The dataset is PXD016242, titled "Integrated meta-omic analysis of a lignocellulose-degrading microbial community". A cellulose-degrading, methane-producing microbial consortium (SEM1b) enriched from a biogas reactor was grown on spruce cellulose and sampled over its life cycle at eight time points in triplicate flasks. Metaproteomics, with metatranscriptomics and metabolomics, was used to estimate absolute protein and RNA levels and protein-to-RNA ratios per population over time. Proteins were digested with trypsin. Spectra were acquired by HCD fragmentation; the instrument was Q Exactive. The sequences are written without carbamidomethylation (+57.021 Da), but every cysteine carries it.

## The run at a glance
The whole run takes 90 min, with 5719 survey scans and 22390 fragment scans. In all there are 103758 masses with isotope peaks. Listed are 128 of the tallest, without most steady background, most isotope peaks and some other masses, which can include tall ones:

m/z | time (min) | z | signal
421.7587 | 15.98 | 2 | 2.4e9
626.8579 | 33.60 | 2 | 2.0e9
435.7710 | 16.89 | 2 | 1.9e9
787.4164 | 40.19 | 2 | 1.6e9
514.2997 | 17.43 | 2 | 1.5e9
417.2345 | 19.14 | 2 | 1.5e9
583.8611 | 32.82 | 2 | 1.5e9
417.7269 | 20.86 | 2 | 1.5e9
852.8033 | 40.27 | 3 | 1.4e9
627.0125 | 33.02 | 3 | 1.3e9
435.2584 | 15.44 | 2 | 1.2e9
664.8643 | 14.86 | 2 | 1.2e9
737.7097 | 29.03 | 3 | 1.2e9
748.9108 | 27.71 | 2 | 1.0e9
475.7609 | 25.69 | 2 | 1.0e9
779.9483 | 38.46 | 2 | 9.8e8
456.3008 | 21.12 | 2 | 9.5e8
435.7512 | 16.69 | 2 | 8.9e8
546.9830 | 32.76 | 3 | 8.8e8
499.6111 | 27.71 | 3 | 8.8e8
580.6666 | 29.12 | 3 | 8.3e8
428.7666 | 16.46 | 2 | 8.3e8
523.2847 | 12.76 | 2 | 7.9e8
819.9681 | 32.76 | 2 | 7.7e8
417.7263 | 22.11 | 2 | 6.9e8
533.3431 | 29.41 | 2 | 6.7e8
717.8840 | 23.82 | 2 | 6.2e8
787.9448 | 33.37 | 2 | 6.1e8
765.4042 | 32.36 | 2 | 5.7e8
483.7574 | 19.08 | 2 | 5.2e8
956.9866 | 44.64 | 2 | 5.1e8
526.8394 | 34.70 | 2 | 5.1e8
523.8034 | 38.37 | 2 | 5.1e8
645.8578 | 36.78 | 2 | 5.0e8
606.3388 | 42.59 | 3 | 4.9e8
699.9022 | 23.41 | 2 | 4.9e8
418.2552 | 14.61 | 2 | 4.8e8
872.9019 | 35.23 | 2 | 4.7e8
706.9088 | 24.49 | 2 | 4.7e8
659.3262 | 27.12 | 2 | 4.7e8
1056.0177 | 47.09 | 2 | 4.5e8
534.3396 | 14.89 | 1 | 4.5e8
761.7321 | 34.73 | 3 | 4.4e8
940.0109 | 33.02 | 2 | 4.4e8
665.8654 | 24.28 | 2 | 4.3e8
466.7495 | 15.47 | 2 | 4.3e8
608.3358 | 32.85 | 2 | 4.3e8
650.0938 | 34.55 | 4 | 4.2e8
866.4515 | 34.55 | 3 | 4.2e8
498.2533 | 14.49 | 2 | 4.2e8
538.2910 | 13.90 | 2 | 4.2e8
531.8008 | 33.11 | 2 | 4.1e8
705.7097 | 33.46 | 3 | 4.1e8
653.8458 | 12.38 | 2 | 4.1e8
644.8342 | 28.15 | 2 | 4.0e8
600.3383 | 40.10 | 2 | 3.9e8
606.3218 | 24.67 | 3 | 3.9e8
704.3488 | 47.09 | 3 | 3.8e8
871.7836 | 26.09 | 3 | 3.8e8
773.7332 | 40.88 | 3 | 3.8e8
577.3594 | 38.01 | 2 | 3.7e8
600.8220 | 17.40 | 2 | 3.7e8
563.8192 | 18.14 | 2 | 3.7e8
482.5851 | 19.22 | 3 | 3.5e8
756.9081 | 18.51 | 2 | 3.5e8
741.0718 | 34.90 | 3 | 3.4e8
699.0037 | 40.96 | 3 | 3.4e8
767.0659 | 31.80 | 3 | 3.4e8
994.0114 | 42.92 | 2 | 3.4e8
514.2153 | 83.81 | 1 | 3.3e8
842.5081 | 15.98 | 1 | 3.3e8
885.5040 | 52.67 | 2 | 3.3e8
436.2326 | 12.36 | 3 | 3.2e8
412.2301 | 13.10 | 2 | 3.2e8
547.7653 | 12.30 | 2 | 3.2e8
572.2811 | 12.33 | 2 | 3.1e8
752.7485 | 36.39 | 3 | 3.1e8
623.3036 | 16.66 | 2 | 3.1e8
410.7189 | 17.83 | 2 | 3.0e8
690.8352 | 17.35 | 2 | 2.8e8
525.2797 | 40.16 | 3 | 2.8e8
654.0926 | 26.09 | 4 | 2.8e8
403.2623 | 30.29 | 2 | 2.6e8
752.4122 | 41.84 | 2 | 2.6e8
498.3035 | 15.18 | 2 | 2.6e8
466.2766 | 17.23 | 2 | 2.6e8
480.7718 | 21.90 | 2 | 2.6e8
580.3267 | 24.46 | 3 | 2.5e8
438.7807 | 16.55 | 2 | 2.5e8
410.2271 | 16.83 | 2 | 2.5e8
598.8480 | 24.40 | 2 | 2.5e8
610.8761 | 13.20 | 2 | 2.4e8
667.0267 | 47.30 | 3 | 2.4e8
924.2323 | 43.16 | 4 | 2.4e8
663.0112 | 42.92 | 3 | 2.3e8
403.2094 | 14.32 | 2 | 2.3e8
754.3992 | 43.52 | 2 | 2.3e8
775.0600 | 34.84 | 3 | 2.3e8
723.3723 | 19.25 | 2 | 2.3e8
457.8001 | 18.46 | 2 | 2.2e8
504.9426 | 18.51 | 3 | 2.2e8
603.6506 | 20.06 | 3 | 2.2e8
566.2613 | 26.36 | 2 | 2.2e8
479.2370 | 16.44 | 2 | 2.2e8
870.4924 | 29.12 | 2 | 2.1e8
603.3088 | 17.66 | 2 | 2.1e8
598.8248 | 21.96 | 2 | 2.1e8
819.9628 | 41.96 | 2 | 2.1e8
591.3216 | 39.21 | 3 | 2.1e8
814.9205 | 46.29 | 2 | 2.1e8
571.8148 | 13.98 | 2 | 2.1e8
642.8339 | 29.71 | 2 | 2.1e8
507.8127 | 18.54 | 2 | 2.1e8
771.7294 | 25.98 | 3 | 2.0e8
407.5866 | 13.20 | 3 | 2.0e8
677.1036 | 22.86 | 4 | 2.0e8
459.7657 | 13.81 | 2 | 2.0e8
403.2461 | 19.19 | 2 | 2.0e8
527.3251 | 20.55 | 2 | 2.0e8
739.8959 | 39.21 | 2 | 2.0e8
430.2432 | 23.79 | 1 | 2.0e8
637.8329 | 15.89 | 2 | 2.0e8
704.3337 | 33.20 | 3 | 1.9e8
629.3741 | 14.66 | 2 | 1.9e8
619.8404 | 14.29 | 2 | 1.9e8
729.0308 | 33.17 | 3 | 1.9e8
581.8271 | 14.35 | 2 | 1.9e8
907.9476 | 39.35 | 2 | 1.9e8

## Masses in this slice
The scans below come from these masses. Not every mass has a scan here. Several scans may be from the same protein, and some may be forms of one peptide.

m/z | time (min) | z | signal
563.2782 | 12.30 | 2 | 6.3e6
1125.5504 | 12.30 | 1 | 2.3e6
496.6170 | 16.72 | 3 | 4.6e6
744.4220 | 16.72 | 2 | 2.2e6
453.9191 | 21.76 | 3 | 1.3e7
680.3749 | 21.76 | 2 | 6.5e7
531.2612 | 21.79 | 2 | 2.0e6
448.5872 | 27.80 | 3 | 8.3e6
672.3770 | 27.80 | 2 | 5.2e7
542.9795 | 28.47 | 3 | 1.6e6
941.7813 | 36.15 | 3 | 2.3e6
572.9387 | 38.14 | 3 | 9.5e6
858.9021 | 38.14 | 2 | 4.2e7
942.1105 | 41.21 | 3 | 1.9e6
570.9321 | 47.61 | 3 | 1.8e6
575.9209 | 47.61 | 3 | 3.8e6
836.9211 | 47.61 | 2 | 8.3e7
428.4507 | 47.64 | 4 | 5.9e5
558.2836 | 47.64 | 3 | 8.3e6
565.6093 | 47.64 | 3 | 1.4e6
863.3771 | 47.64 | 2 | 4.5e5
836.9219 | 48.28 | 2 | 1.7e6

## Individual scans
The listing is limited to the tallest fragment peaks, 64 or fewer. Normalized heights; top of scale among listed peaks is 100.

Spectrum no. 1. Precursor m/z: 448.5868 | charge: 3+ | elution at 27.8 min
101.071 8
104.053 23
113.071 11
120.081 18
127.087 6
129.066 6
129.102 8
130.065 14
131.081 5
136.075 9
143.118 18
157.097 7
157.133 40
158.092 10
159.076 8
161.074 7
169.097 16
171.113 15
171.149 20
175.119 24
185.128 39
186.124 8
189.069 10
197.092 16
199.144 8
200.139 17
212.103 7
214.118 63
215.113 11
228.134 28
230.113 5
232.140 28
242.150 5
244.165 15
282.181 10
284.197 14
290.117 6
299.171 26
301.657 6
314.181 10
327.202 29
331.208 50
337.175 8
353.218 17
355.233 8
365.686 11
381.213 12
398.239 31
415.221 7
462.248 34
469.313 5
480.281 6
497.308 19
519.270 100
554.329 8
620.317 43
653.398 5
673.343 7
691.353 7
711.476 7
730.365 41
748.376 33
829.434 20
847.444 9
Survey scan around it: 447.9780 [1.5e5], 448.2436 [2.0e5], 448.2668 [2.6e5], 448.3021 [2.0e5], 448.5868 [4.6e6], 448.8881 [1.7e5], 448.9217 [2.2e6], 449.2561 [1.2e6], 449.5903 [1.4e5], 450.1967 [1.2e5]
What each peak is: 101.071 internal GA-28, 104.053 imm. M, 129.066 internal GA, 129.102 internal VG-28, 131.081 internal TG-28, 143.118 internal AV-28, 157.097 internal VG, 157.133 internal LA-28, 158.092 y1-17, 159.076 internal TG, 161.074 internal GM-28, 171.113 internal AV, 171.149 internal VV-28, 175.119 y1, 185.128 internal LA, 186.124 a2, 189.069 internal GM, 197.092 b2-17, 199.144 internal VV, 200.139 internal NL-28, 212.103 internal GAT-18, 214.118 b2, 215.113 y2-17, 228.134 internal NL, 230.113 internal GAT, 232.140 y2, 284.197 internal LAV, 290.117 internal TGM, 299.171 internal NLA, 301.657 y6-18(2+), 314.181 y3-17, 327.202 b3, 331.208 y3, 337.175 y7-18(2+), 365.686 y8-18(2+), 381.213 b4-17, 398.239 b4, 415.221 y9-18(2+), 462.248 y4, 469.313 a5, 480.281 b5-17, 497.308 b5, 519.270 y5, 620.317 y6, 653.398 b7, 673.343 y7-18, 691.353 y7, 730.365 y8-18, 748.376 y8, 829.434 y9-18, 847.444 y9
Putative peptide: VNLAVVGATGMVGR
Confidence: 0.99
Alternatives: -

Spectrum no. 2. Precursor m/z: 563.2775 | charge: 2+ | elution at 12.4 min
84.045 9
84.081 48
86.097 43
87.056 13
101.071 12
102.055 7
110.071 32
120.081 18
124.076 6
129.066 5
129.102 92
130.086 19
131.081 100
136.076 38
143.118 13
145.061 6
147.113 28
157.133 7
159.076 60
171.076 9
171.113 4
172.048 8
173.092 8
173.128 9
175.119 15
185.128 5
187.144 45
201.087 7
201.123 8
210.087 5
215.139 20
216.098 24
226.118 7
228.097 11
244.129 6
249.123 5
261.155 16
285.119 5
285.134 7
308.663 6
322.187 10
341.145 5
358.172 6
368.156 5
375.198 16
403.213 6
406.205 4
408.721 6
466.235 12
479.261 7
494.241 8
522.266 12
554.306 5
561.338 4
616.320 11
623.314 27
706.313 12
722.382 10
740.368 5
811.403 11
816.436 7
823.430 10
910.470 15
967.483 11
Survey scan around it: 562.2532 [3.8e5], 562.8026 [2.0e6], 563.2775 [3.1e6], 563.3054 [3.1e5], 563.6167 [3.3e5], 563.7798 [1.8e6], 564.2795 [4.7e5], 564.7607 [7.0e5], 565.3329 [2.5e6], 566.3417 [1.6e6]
What each peak is: 84.081 imm. K-17, 87.056 imm. N, 120.081 imm. F, 129.102 y1-18, 130.086 y1-17, 131.081 a2, 147.113 y1, 159.076 b2, 216.098 b3, 244.129 y2-17, 261.155 y2, 285.119 b4-18, 358.172 y3-17, 375.198 y3, 403.213 y7-18(2+), 522.266 y4, 623.314 y5, 722.382 y6, 823.430 y7, 910.470 y8, 967.483 y9
Putative peptide: SAGSTVTFNNK
Confidence: 0.90
Alternatives: -

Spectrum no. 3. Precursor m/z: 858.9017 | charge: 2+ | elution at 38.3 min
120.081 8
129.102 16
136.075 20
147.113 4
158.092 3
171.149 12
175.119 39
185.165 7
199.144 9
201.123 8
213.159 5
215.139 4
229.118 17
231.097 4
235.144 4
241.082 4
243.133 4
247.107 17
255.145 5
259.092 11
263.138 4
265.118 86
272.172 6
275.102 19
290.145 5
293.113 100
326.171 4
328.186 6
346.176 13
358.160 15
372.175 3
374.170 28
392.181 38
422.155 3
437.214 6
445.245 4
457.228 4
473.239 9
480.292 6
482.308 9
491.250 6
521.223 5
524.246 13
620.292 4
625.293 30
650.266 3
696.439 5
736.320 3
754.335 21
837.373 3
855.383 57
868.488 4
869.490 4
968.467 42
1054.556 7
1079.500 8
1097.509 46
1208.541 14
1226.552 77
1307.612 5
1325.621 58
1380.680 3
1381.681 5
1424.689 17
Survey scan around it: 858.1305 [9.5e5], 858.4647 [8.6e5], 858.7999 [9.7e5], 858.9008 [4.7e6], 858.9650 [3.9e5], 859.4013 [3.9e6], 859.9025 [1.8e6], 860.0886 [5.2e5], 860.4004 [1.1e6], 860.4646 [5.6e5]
What each peak is: 120.081 imm. F, 136.075 imm. Y, 158.092 y1-17, 171.149 internal VV-28, 175.119 y1, 199.144 internal VV, 201.123 internal VE-28, 215.139 internal LT, 229.118 internal VE, 231.097 internal TE, 235.144 internal YV-28, 241.082 internal EE-18, 243.133 internal EL, 259.092 internal EE, 263.138 internal YV, 265.118 a2, 275.102 b2-18, 290.145 y2, 293.113 b2, 328.186 internal VVE, 358.160 internal VEE, 372.175 internal EEL, 374.170 b3-18, 392.181 b3, 437.214 y3, 457.228 internal VVEE, 473.239 b4-18, 491.250 b4, 524.246 y4, 620.292 b5, 625.293 y5, 736.320 y6-18, 754.335 y6, 837.373 y7-18, 855.383 y7, 968.467 y8, 1079.500 y9-18, 1097.509 y9, 1208.541 y10-18, 1226.552 y10, 1307.612 y11-18, 1325.621 y11, 1424.689 y12
Putative peptide: EYVVEELTETSFDR
Confidence: 0.99
Alternatives: -

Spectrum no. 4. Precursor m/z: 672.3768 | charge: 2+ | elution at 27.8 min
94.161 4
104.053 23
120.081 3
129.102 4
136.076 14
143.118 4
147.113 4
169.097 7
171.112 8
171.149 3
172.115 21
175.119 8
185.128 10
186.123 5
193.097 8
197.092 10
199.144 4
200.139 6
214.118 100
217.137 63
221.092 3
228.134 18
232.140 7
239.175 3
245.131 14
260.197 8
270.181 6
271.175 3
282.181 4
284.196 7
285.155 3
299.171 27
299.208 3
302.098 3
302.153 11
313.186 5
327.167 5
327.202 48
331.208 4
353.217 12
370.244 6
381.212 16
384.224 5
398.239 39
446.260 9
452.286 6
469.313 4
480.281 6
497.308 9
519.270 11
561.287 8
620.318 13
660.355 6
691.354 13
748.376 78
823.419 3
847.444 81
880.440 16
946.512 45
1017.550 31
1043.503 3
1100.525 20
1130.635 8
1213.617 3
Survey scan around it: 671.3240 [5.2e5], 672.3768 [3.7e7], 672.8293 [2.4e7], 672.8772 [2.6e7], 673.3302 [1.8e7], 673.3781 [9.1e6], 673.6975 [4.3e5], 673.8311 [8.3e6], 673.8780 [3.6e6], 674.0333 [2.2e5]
The same neutral mass as scan 1, in a different charge state and at about the same time. The peaks in common include that scan's y1, y2, y3, y5, y6, y7, y8 and y9.
What each peak is: 104.053 imm. M, 143.118 internal AV-28, 171.112 internal AV, 171.149 internal VV-28, 175.119 y1, 185.128 internal LA, 186.123 a2, 197.092 b2-17, 199.144 internal VV, 200.139 internal NL-28, 214.118 b2, 228.134 internal NL, 232.140 y2, 270.181 internal AVV, 284.196 internal LAV, 299.171 internal NLA, 299.208 a3, 327.202 b3, 331.208 y3, 370.244 a4, 381.212 b4-17, 398.239 b4, 469.313 a5, 480.281 b5-17, 497.308 b5, 519.270 y5, 620.318 y6, 691.354 y7, 748.376 y8, 847.444 y9, 946.512 y10, 1017.550 y11, 1130.635 y12
Putative peptide: VNLAVVGATGMVGR
Confidence: 0.99
Alternatives: -

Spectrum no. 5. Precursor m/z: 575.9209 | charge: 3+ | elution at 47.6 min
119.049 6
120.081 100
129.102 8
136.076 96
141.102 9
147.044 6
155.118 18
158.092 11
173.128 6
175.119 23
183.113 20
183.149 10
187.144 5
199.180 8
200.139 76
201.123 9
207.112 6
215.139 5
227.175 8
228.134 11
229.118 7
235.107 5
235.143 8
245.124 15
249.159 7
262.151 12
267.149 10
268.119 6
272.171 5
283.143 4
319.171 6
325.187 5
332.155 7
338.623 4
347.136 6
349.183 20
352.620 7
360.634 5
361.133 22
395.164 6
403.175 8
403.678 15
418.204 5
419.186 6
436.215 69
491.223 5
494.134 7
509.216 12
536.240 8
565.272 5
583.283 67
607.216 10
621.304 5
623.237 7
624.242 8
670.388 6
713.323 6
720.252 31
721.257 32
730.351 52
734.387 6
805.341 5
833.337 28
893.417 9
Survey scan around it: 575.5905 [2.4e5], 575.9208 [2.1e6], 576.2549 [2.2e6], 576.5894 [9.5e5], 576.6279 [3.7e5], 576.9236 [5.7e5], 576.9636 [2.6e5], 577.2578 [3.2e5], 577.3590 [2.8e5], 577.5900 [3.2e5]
What each peak is: 120.081 imm. F, 136.076 imm. Y, 158.092 y1-17, 175.119 y1, 200.139 a2, 207.112 internal FS-28, 228.134 b2, 235.107 internal FS, 245.124 y2-17, 262.151 y2, 283.143 y5-18(2+), 325.187 b3, 332.155 y3-17, 349.183 y3, 418.204 y4-18, 419.186 y4-17, 436.215 y4, 565.272 y5-18, 583.283 y5, 713.323 y6-17, 720.252 b6, 730.351 y6, 805.341 a7, 833.337 b7, 893.417 y7
Putative peptide: NLPIDNIYFFSSSR and an iron(III) ion in place of three protons (+52.911 Da), position not fixed by the fragments
Confidence: 0.90
Alternatives: -

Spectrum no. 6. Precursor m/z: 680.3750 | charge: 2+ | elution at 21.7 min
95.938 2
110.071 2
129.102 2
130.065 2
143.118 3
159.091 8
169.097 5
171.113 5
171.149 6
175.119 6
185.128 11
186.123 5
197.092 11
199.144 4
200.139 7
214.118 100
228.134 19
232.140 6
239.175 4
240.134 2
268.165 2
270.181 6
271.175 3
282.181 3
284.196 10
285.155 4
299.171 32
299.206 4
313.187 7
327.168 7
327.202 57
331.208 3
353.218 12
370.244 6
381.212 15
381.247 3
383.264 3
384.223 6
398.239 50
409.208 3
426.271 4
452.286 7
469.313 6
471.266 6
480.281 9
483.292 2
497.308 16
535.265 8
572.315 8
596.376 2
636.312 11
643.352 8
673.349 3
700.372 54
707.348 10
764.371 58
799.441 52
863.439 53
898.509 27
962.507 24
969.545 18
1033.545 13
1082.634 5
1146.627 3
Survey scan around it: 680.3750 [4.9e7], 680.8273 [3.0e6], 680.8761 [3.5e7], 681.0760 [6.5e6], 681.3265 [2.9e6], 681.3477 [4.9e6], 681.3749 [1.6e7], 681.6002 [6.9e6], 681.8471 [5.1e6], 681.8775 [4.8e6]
Relative to scan 4, the neutral mass is about 16.00 Da heavier. Recurring here: scan 4's b2, b3, b4, b5, y1, y2 and y3. Shifted by that mass: scan 4's y5 to 535.265, y6 to 636.312, y7 to 707.348, y8 to 764.371, y9 to 863.439.
What each peak is: 143.118 internal AV-28, 171.113 internal AV, 171.149 internal VV-28, 175.119 y1, 185.128 internal LA, 186.123 a2, 197.092 b2-17, 199.144 internal VV, 200.139 internal NL-28, 214.118 b2, 228.134 internal NL, 232.140 y2, 270.181 internal AVV, 284.196 internal LAV, 299.171 internal NLA, 299.206 a3, 327.202 b3, 331.208 y3, 370.244 a4, 381.212 b4-17, 383.264 internal LAVV, 398.239 b4, 469.313 a5, 471.266 y5-64, 480.281 b5-17, 497.308 b5, 535.265 y5, 572.315 y6-64, 596.376 b6, 636.312 y6, 643.352 y7-64, 700.372 y8-64, 707.348 y7, 764.371 y8, 799.441 y9-64, 863.439 y9, 898.509 y10-64, 962.507 y10, 969.545 y11-64, 1033.545 y11, 1082.634 y12-64, 1146.627 y12
Putative peptide: VNLAVVGATGM[+15.9949]VGR
Confidence: 0.99
Alternatives: -

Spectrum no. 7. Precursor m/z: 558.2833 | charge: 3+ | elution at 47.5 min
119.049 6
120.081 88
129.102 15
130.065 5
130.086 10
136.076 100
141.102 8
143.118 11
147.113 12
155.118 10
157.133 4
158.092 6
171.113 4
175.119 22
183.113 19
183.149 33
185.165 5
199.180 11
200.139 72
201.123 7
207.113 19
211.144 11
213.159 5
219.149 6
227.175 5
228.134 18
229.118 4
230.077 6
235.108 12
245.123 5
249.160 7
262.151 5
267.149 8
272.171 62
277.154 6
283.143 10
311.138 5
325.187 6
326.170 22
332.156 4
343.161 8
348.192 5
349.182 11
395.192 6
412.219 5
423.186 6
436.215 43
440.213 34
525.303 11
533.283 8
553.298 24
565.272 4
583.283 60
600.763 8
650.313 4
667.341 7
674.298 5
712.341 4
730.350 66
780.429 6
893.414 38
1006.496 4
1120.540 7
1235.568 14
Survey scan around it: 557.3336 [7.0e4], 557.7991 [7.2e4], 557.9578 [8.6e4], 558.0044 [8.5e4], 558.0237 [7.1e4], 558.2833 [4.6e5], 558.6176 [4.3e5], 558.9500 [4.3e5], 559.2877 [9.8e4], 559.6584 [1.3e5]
Compared with scan 5, this peptide measures about 52.91 Da lighter. Shared peaks include that scan's b3, y1, y2, y3, y4, y5, y6 and y7. Shifted by that mass: scan 5's b6 to 667.341, b7 to 780.429.
What each peak is: 120.081 imm. F, 136.076 imm. Y, 158.092 y1-17, 175.119 y1, 183.149 internal LP-28, 200.139 a2, 201.123 internal ID-28, 207.113 internal FS-28, 211.144 internal LP, 228.134 b2, 229.118 internal ID, 230.077 internal DN, 235.108 internal FS, 245.123 y2-17, 249.160 internal IY-28, 262.151 y2, 277.154 internal IY, 283.143 y5-18(2+), 311.138 internal YF, 325.187 b3, 326.170 internal PID, 332.156 y3-17, 343.161 internal IDN, 349.182 y3, 436.215 y4, 440.213 internal PIDN, 525.303 a5, 553.298 b5, 565.272 y5-18, 583.283 y5, 650.313 b6-17, 667.341 b6, 712.341 y6-18, 730.350 y6, 780.429 b7, 893.414 y7, 1006.496 y8, 1120.540 y9, 1235.568 y10
Putative peptide: NLPIDNIYFFSSSR
Confidence: 0.99
Alternatives: -

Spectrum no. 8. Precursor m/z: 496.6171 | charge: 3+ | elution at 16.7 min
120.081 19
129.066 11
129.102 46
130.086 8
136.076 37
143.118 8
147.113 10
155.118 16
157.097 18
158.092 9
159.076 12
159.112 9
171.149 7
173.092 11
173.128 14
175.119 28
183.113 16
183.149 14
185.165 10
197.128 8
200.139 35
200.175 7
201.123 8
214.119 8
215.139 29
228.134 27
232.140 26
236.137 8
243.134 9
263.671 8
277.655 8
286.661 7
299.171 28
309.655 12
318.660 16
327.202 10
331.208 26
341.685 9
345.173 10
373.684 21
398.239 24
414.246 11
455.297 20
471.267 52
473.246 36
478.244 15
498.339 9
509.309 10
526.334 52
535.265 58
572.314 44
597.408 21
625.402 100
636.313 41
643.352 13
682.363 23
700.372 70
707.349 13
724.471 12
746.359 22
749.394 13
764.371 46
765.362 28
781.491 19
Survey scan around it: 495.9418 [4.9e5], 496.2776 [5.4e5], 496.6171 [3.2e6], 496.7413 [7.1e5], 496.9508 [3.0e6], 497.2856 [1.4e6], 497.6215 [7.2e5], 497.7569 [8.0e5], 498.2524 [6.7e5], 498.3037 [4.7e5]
Relative to scan 6, the neutral mass is about 128.09 Da heavier. The peaks in common include that scan's y1, y2, y3, y5, y6, y7 and y8. Shifted by that mass: scan 6's b3 to 455.297 (b4 here), b4 to 526.334 (b5 here), b5 to 625.402 (b6 here), b6 to 724.471 (b7 here).
What each peak is: 129.066 internal GA, 129.102 internal VG-28, 157.097 internal VG, 158.092 y1-17, 159.076 internal TG, 173.092 internal AT, 175.119 y1, 200.139 internal NL-28, 200.175 a2, 214.119 internal VN, 228.134 internal NL, 232.140 y2, 263.671 b5(2+), 286.661 y6-64(2+), 299.171 internal NLA, 309.655 y6-18(2+), 318.660 y6(2+), 327.202 internal VNL, 331.208 y3, 345.173 y7-18(2+), 373.684 y8-18(2+), 398.239 internal VNLA, 414.246 y4-64, 455.297 b4, 471.267 y5-64, 473.246 y10-17(2+), 478.244 y4, 498.339 a5, 509.309 b5-17, 526.334 b5, 535.265 y5, 572.314 y6-64, 597.408 a6, 625.402 b6, 636.313 y6, 643.352 y7-64, 700.372 y8-64, 707.349 y7, 724.471 b7, 746.359 y8-18, 764.371 y8, 781.491 b8
Putative peptide: KVNLAVVGATGM[+15.9949]VGR
Confidence: 0.99
Alternatives: -

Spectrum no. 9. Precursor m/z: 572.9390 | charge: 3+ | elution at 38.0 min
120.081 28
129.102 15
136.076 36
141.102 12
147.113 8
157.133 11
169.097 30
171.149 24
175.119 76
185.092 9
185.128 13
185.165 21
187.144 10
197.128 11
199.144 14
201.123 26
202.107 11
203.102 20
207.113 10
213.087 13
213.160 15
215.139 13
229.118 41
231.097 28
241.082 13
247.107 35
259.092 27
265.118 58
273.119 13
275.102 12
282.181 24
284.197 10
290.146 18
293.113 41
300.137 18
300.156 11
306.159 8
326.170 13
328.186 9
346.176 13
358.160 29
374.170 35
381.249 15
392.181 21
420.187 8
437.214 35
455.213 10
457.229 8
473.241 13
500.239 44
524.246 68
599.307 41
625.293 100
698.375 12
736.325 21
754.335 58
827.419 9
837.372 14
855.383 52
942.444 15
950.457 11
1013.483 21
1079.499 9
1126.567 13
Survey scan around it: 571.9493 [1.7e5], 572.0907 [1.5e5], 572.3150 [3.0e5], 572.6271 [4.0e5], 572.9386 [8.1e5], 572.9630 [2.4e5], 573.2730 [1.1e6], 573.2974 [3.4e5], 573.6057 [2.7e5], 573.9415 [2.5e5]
The same neutral mass as scan 3, in a different charge state and at about the same time. Recurring here: scan 3's b3, y1, y2, y3, y4, y5, y6 and y7.
What each peak is: 120.081 imm. F, 136.076 imm. Y, 171.149 internal VV-28, 175.119 y1, 187.144 internal LT-28, 197.128 internal LT-18, 199.144 internal VV, 201.123 internal VE-28, 203.102 internal TE-28, 213.087 internal TE-18, 215.139 internal LT, 229.118 internal VE, 231.097 internal TE, 241.082 internal EE-18, 259.092 internal EE, 265.118 a2, 273.119 y2-17, 275.102 b2-18, 290.146 y2, 293.113 b2, 328.186 internal VVE, 358.160 internal VEE, 374.170 b3-18, 392.181 b3, 420.187 y3-17, 437.214 y3, 457.229 internal VVEE, 473.241 b4-18, 524.246 y4, 625.293 y5, 736.325 y6-18, 754.335 y6, 837.372 y7-18, 855.383 y7, 950.457 y8-18, 1079.499 y9-18
Putative peptide: EYVVEELTETSFDR
Confidence: 0.99
Alternatives: -

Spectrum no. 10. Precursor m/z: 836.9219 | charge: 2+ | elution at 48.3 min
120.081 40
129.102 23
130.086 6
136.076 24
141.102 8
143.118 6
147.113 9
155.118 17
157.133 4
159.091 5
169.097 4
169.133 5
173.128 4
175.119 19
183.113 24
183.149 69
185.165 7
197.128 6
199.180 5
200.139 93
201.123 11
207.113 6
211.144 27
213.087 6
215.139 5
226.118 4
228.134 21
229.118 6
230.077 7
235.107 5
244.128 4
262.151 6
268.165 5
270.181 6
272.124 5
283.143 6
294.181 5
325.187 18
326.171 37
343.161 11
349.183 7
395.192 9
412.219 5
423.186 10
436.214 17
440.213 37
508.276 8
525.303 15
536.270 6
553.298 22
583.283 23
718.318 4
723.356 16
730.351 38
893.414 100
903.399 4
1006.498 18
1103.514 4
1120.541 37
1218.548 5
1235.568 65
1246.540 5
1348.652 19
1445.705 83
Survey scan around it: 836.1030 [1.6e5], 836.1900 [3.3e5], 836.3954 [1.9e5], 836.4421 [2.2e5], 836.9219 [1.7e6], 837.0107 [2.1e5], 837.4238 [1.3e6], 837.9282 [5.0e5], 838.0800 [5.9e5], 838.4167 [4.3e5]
Same neutral mass as scan 7, at another charge. Recurring here: that scan's y3, y4, y5, y6, y7, y8, y9 and y10.
What each peak is: 120.081 imm. F, 136.076 imm. Y, 175.119 y1, 183.149 internal LP-28, 200.139 a2, 201.123 internal ID-28, 207.113 internal FS-28, 211.144 internal LP, 228.134 b2, 229.118 internal ID, 230.077 internal DN, 235.107 internal FS, 262.151 y2, 325.187 b3, 326.171 internal PID, 343.161 internal IDN, 349.183 y3, 436.214 y4, 440.213 internal PIDN, 525.303 a5, 536.270 b5-17, 553.298 b5, 583.283 y5, 723.356 y12(2+), 730.351 y6, 893.414 y7, 1006.498 y8, 1103.514 y9-17, 1120.541 y9, 1218.548 y10-17, 1235.568 y10, 1348.652 y11, 1445.705 y12
Putative peptide: NLPIDNIYFFSSSR
Confidence: 0.99
Alternatives: -

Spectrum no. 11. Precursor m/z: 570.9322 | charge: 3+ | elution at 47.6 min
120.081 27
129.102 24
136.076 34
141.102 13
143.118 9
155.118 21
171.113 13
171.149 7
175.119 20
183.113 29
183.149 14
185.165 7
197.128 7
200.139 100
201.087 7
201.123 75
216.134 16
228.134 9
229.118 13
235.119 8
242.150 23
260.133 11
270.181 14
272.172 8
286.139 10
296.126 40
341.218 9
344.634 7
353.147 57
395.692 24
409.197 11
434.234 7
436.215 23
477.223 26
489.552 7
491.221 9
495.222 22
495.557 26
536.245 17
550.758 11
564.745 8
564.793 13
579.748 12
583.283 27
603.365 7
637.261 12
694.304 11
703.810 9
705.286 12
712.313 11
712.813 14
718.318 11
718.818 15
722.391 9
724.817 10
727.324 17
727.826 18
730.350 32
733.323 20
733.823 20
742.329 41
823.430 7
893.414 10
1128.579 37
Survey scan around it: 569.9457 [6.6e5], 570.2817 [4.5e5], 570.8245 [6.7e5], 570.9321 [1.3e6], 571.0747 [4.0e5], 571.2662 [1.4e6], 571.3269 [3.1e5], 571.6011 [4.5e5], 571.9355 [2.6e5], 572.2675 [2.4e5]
Against scan 10, this peptide measures about 37.95 Da heavier. The peaks in common include scan 10's b2, y1, y4, y5, y6 and y7. Shifted by that mass, divided by the ion's charge: that scan's y12(2+) to 742.329.
What each peak is: 120.081 imm. F, 136.076 imm. Y, 175.119 y1, 200.139 a2, 228.134 b2, 436.215 y4, 495.222 y12(3+), 495.557 y12(3+) M+1, 583.283 y5, 637.261 y10(2+), 705.286 b6, 730.350 y6, 733.323 y12-18(2+), 733.823 y12-17(2+), 742.329 y12(2+), 893.414 y7
Putative peptide: NLPIDNIYFFSSSR with a calcium ion in place of two protons (+37.947 Da) (unlocalised)
Confidence: 0.90
Alternatives: -

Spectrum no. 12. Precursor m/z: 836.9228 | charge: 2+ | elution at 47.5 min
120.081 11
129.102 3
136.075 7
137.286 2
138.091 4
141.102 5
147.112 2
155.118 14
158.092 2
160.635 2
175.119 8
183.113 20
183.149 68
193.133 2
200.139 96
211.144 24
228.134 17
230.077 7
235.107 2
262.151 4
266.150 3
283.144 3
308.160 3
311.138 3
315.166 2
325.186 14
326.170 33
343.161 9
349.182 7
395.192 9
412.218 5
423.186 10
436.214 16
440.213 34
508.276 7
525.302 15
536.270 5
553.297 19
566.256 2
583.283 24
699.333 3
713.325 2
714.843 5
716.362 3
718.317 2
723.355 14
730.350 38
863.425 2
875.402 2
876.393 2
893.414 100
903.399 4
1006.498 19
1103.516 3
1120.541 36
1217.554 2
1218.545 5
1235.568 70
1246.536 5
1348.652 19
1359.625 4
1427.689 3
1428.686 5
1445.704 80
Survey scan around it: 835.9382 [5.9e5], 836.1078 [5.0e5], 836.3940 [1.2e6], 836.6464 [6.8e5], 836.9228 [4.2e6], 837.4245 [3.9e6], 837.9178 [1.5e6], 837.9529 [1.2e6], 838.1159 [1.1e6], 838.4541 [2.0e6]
The same precursor as scan 10. Shared peaks include scan 10's y6, y7, y8, y9, y10, y11, y12 and y12(2+).
What each peak is: 120.081 imm. F, 136.075 imm. Y, 158.092 y1-17, 175.119 y1, 183.149 internal LP-28, 200.139 a2, 211.144 internal LP, 228.134 b2, 230.077 internal DN, 235.107 internal FS, 262.151 y2, 283.144 internal YF-28, 308.160 b3-17, 311.138 internal YF, 325.186 b3, 326.170 internal PID, 343.161 internal IDN, 349.182 y3, 436.214 y4, 440.213 internal PIDN, 525.302 a5, 536.270 b5-17, 553.297 b5, 566.256 y5-17, 583.283 y5, 713.325 y6-17, 714.843 y12-17(2+), 716.362 internal PIDNIY, 723.355 y12(2+), 730.350 y6, 875.402 y7-18, 876.393 y7-17, 893.414 y7, 1006.498 y8, 1103.516 y9-17, 1120.541 y9, 1217.554 y10-18, 1218.545 y10-17, 1235.568 y10, 1348.652 y11, 1427.689 y12-18, 1428.686 y12-17, 1445.704 y12
Putative peptide: NLPIDNIYFFSSSR
Confidence: 0.99
Alternatives: -

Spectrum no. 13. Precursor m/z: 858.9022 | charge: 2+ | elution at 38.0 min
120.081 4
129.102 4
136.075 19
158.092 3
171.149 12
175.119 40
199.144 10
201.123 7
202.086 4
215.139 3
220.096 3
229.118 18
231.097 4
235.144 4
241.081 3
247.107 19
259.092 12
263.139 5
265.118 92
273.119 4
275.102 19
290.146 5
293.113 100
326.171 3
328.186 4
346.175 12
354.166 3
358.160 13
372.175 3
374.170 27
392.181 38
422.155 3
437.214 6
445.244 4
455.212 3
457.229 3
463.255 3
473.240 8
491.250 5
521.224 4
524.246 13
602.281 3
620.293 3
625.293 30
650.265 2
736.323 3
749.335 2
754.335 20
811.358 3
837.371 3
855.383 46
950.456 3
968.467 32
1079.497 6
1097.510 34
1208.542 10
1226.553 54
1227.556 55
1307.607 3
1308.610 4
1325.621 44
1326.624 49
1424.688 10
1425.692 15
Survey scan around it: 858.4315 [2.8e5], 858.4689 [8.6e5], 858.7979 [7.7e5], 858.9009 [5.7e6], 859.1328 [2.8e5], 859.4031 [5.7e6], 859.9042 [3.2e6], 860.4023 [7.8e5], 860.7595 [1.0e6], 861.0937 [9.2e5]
The same precursor as scan 3 and at about the same time. The peaks in common include scan 3's y5, y6, y7, y8, y9, y10, y11 and y12.
What each peak is: 120.081 imm. F, 136.075 imm. Y, 158.092 y1-17, 171.149 internal VV-28, 175.119 y1, 199.144 internal VV, 201.123 internal VE-28, 215.139 internal LT, 229.118 internal VE, 231.097 internal TE, 235.144 internal YV-28, 241.081 internal EE-18, 259.092 internal EE, 263.139 internal YV, 265.118 a2, 273.119 y2-17, 275.102 b2-18, 290.146 y2, 293.113 b2, 328.186 internal VVE, 354.166 internal EEL-18, 358.160 internal VEE, 372.175 internal EEL, 374.170 b3-18, 392.181 b3, 437.214 y3, 457.229 internal VVEE, 463.255 a4, 473.240 b4-18, 491.250 b4, 524.246 y4, 602.281 b5-18, 620.293 b5, 625.293 y5, 736.323 y6-18, 749.335 b6, 754.335 y6, 837.371 y7-18, 855.383 y7, 950.456 y8-18, 968.467 y8, 1079.497 y9-18, 1097.510 y9, 1208.542 y10-18, 1226.553 y10, 1227.556 y10 M+1, 1307.607 y11-18, 1308.610 y11-18 M+1, 1325.621 y11, 1326.624 y11 M+1, 1424.688 y12, 1425.692 y12 M+1
Putative peptide: EYVVEELTETSFDR
Confidence: 0.99
Alternatives: -

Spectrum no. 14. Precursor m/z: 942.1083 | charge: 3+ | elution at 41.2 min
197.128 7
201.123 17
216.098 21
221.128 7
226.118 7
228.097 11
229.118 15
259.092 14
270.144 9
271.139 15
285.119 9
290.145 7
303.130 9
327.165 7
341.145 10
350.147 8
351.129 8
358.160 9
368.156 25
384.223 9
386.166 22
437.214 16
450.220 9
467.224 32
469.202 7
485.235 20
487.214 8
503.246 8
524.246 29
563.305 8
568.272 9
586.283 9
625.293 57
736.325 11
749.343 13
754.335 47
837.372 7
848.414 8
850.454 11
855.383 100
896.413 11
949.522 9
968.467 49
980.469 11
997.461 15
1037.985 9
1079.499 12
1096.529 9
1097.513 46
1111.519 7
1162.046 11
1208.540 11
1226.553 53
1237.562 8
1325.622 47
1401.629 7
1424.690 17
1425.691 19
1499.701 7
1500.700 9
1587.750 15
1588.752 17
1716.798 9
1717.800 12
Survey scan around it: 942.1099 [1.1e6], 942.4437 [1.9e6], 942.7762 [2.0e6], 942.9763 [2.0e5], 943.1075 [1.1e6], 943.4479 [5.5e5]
What each peak is: 201.123 internal TV, 216.098 b3, 229.118 internal VE, 259.092 internal EE, 285.119 b4-18, 290.145 y2, 303.130 b4, 358.160 internal VEE, 386.166 b5-18, 437.214 y3, 485.235 b6-18, 487.214 internal NN[+0.9840]KE, 503.246 b6, 524.246 y4, 586.283 b7-18, 625.293 y5, 736.325 y6-18, 754.335 y6, 837.372 y7-18, 855.383 y7, 968.467 y8, 980.469 y16(2+), 1079.499 y9-18, 1097.513 y9, 1208.540 y10-18, 1226.553 y10, 1237.562 b12, 1325.622 y11, 1424.690 y12, 1425.691 y12 M+1, 1499.701 b14, 1500.700 b14 M+1, 1587.750 y13, 1588.752 y13 M+1, 1716.798 y14, 1717.800 y14 M+1
Putative peptide: SAGSTVTFNN[+0.9840]KEYVVEELTETSFDR
Confidence: 0.40
Alternatives: SAGSTVTFN[+0.9840]NKEYVVEELTETSFDR (confidence 0.10); another sequence or form (confidence 0.50)
The fragments leave the site open.

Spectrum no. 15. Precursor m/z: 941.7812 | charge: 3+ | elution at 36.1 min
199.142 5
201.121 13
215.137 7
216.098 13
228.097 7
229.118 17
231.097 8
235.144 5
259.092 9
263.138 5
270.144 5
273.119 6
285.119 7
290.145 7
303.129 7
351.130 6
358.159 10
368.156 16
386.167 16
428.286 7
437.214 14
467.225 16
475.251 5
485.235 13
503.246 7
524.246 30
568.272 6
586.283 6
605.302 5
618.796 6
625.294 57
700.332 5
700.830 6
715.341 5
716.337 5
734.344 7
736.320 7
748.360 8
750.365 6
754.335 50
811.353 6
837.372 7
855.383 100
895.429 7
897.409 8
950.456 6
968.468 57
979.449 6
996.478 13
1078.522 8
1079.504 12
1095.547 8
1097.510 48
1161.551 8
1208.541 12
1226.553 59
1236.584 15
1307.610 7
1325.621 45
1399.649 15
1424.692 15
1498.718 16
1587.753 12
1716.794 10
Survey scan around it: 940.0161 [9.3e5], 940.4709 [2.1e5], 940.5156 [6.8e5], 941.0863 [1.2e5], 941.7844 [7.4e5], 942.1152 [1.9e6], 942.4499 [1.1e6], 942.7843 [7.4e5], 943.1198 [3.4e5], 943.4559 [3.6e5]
Against scan 9, the neutral mass is about 1106.53 Da heavier. Shared peaks include scan 9's y2, y3, y4, y5, y6 and y7. Shifted by that mass: that scan's b2 to 1399.649 (b13 here), b3 to 1498.718 (b14 here).
What each peak is: 199.142 internal VV, 201.121 internal TV, 215.137 internal LT, 216.098 b3, 229.118 internal VE, 231.097 internal TE, 235.144 internal YV-28, 259.092 internal EE, 263.138 internal YV, 273.119 y2-17, 285.119 b4-18, 290.145 y2, 303.129 b4, 358.159 internal VEE, 386.167 b5-18, 437.214 y3, 475.251 a6, 485.235 b6-18, 503.246 b6, 524.246 y4, 586.283 b7-18, 618.796 b12(2+), 625.294 y5, 700.332 b13(2+), 700.830 b13(2+) M+1, 736.320 y6-18, 754.335 y6, 837.372 y7-18, 855.383 y7, 950.456 y8-18, 968.468 y8, 979.449 b10, 1079.504 y9-18, 1097.510 y9, 1208.541 y10-18, 1226.553 y10, 1236.584 b12, 1307.610 y11-18, 1325.621 y11, 1399.649 b13, 1424.692 y12, 1498.718 b14, 1587.753 y13, 1716.794 y14
Putative peptide: SAGSTVTFNNKEYVVEELTETSFDR
Confidence: 0.99
Alternatives: -

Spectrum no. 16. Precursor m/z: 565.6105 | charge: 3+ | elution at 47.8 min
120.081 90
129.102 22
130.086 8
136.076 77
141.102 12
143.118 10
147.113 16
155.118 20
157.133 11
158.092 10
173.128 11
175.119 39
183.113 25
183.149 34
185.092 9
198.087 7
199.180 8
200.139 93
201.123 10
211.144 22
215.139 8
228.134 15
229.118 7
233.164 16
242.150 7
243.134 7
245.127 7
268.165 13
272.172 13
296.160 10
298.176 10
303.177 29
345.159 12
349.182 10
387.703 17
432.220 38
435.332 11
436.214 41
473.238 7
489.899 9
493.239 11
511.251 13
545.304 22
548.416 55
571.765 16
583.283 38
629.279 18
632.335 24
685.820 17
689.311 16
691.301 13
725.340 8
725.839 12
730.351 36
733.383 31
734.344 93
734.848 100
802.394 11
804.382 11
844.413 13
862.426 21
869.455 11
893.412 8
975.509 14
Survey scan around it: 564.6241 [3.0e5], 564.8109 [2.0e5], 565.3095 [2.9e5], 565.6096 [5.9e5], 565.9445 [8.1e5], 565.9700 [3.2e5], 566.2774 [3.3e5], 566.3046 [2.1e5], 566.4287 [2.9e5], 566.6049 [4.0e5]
Relative to scan 12, this peptide measures about 21.98 Da heavier. Shared peaks include scan 12's b2, y1, y3, y4, y5, y6 and y7. Shifted by that mass, divided by the ion's charge: that scan's y12(2+) to 734.344.
What each peak is: 120.081 imm. F, 136.076 imm. Y, 158.092 y1-17, 175.119 y1, 183.149 internal LP-28, 200.139 a2, 211.144 internal LP, 228.134 b2, 245.127 y2-17, 349.182 y3, 436.214 y4, 489.899 y12(3+), 583.283 y5, 629.279 y10(2+), 685.820 y11(2+), 725.340 y12-18(2+), 725.839 y12-17(2+), 730.351 y6, 734.344 y12(2+), 734.848 y12(2+) M+1, 893.412 y7
Putative peptide: NLPIDNIYFFSSSR and a sodium ion in place of a proton (+21.982 Da), position not fixed by the fragments
Confidence: 0.90
Alternatives: -

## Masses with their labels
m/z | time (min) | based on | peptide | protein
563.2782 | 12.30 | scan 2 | SAGSTVTFNNK | asd
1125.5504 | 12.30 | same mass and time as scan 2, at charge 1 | SAGSTVTFNNK | asd
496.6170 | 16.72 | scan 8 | KVNLAVVGATGM[+15.9949]VGR | asd
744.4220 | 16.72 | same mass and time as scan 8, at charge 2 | KVNLAVVGATGM[+15.9949]VGR | asd
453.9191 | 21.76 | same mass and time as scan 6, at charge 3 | VNLAVVGATGM[+15.9949]VGR | asd
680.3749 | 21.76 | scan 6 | VNLAVVGATGM[+15.9949]VGR | asd
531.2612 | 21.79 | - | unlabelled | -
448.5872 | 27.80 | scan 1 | VNLAVVGATGMVGR | asd
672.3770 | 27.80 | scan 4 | VNLAVVGATGMVGR | asd
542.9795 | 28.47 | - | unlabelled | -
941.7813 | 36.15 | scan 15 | SAGSTVTFNNKEYVVEELTETSFDR | asd
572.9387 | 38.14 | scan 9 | EYVVEELTETSFDR | asd
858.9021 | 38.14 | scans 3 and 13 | EYVVEELTETSFDR | asd
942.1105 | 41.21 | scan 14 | SAGSTVTFNN[+0.9840]KEYVVEELTETSFDR (only a guess) | asd, if the peptide is right
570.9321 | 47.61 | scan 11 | NLPIDNIYFFSSSR + a calcium ion in place of two protons (+37.947 Da) (site open) | asd
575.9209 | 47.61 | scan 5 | NLPIDNIYFFSSSR + an iron(III) ion in place of three protons (+52.911 Da) (site open) | asd
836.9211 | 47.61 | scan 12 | NLPIDNIYFFSSSR | asd
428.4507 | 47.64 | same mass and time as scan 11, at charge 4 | NLPIDNIYFFSSSR + a calcium ion in place of two protons (+37.947 Da) (site open) | asd
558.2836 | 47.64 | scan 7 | NLPIDNIYFFSSSR | asd
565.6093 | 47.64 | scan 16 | NLPIDNIYFFSSSR and a sodium ion in place of a proton (+21.982 Da), position not fixed by the fragments | asd
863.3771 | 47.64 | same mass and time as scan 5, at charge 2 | NLPIDNIYFFSSSR with an iron(III) ion in place of three protons (+52.911 Da) (unlocalised) | asd
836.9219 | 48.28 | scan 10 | NLPIDNIYFFSSSR | asd

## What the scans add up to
- Scans 1, 2, 3, 4, 5, 6, 7, 8, 9, 10, 11, 12, 13, 15 and 16: 6 peptides of Aspartate-semialdehyde dehydrogenase (asd, A3DE16, Acetivibrio thermocellus). These scans cover residues 3-17 and 27-65 of its 332 residues. Scan 14 may belong here too.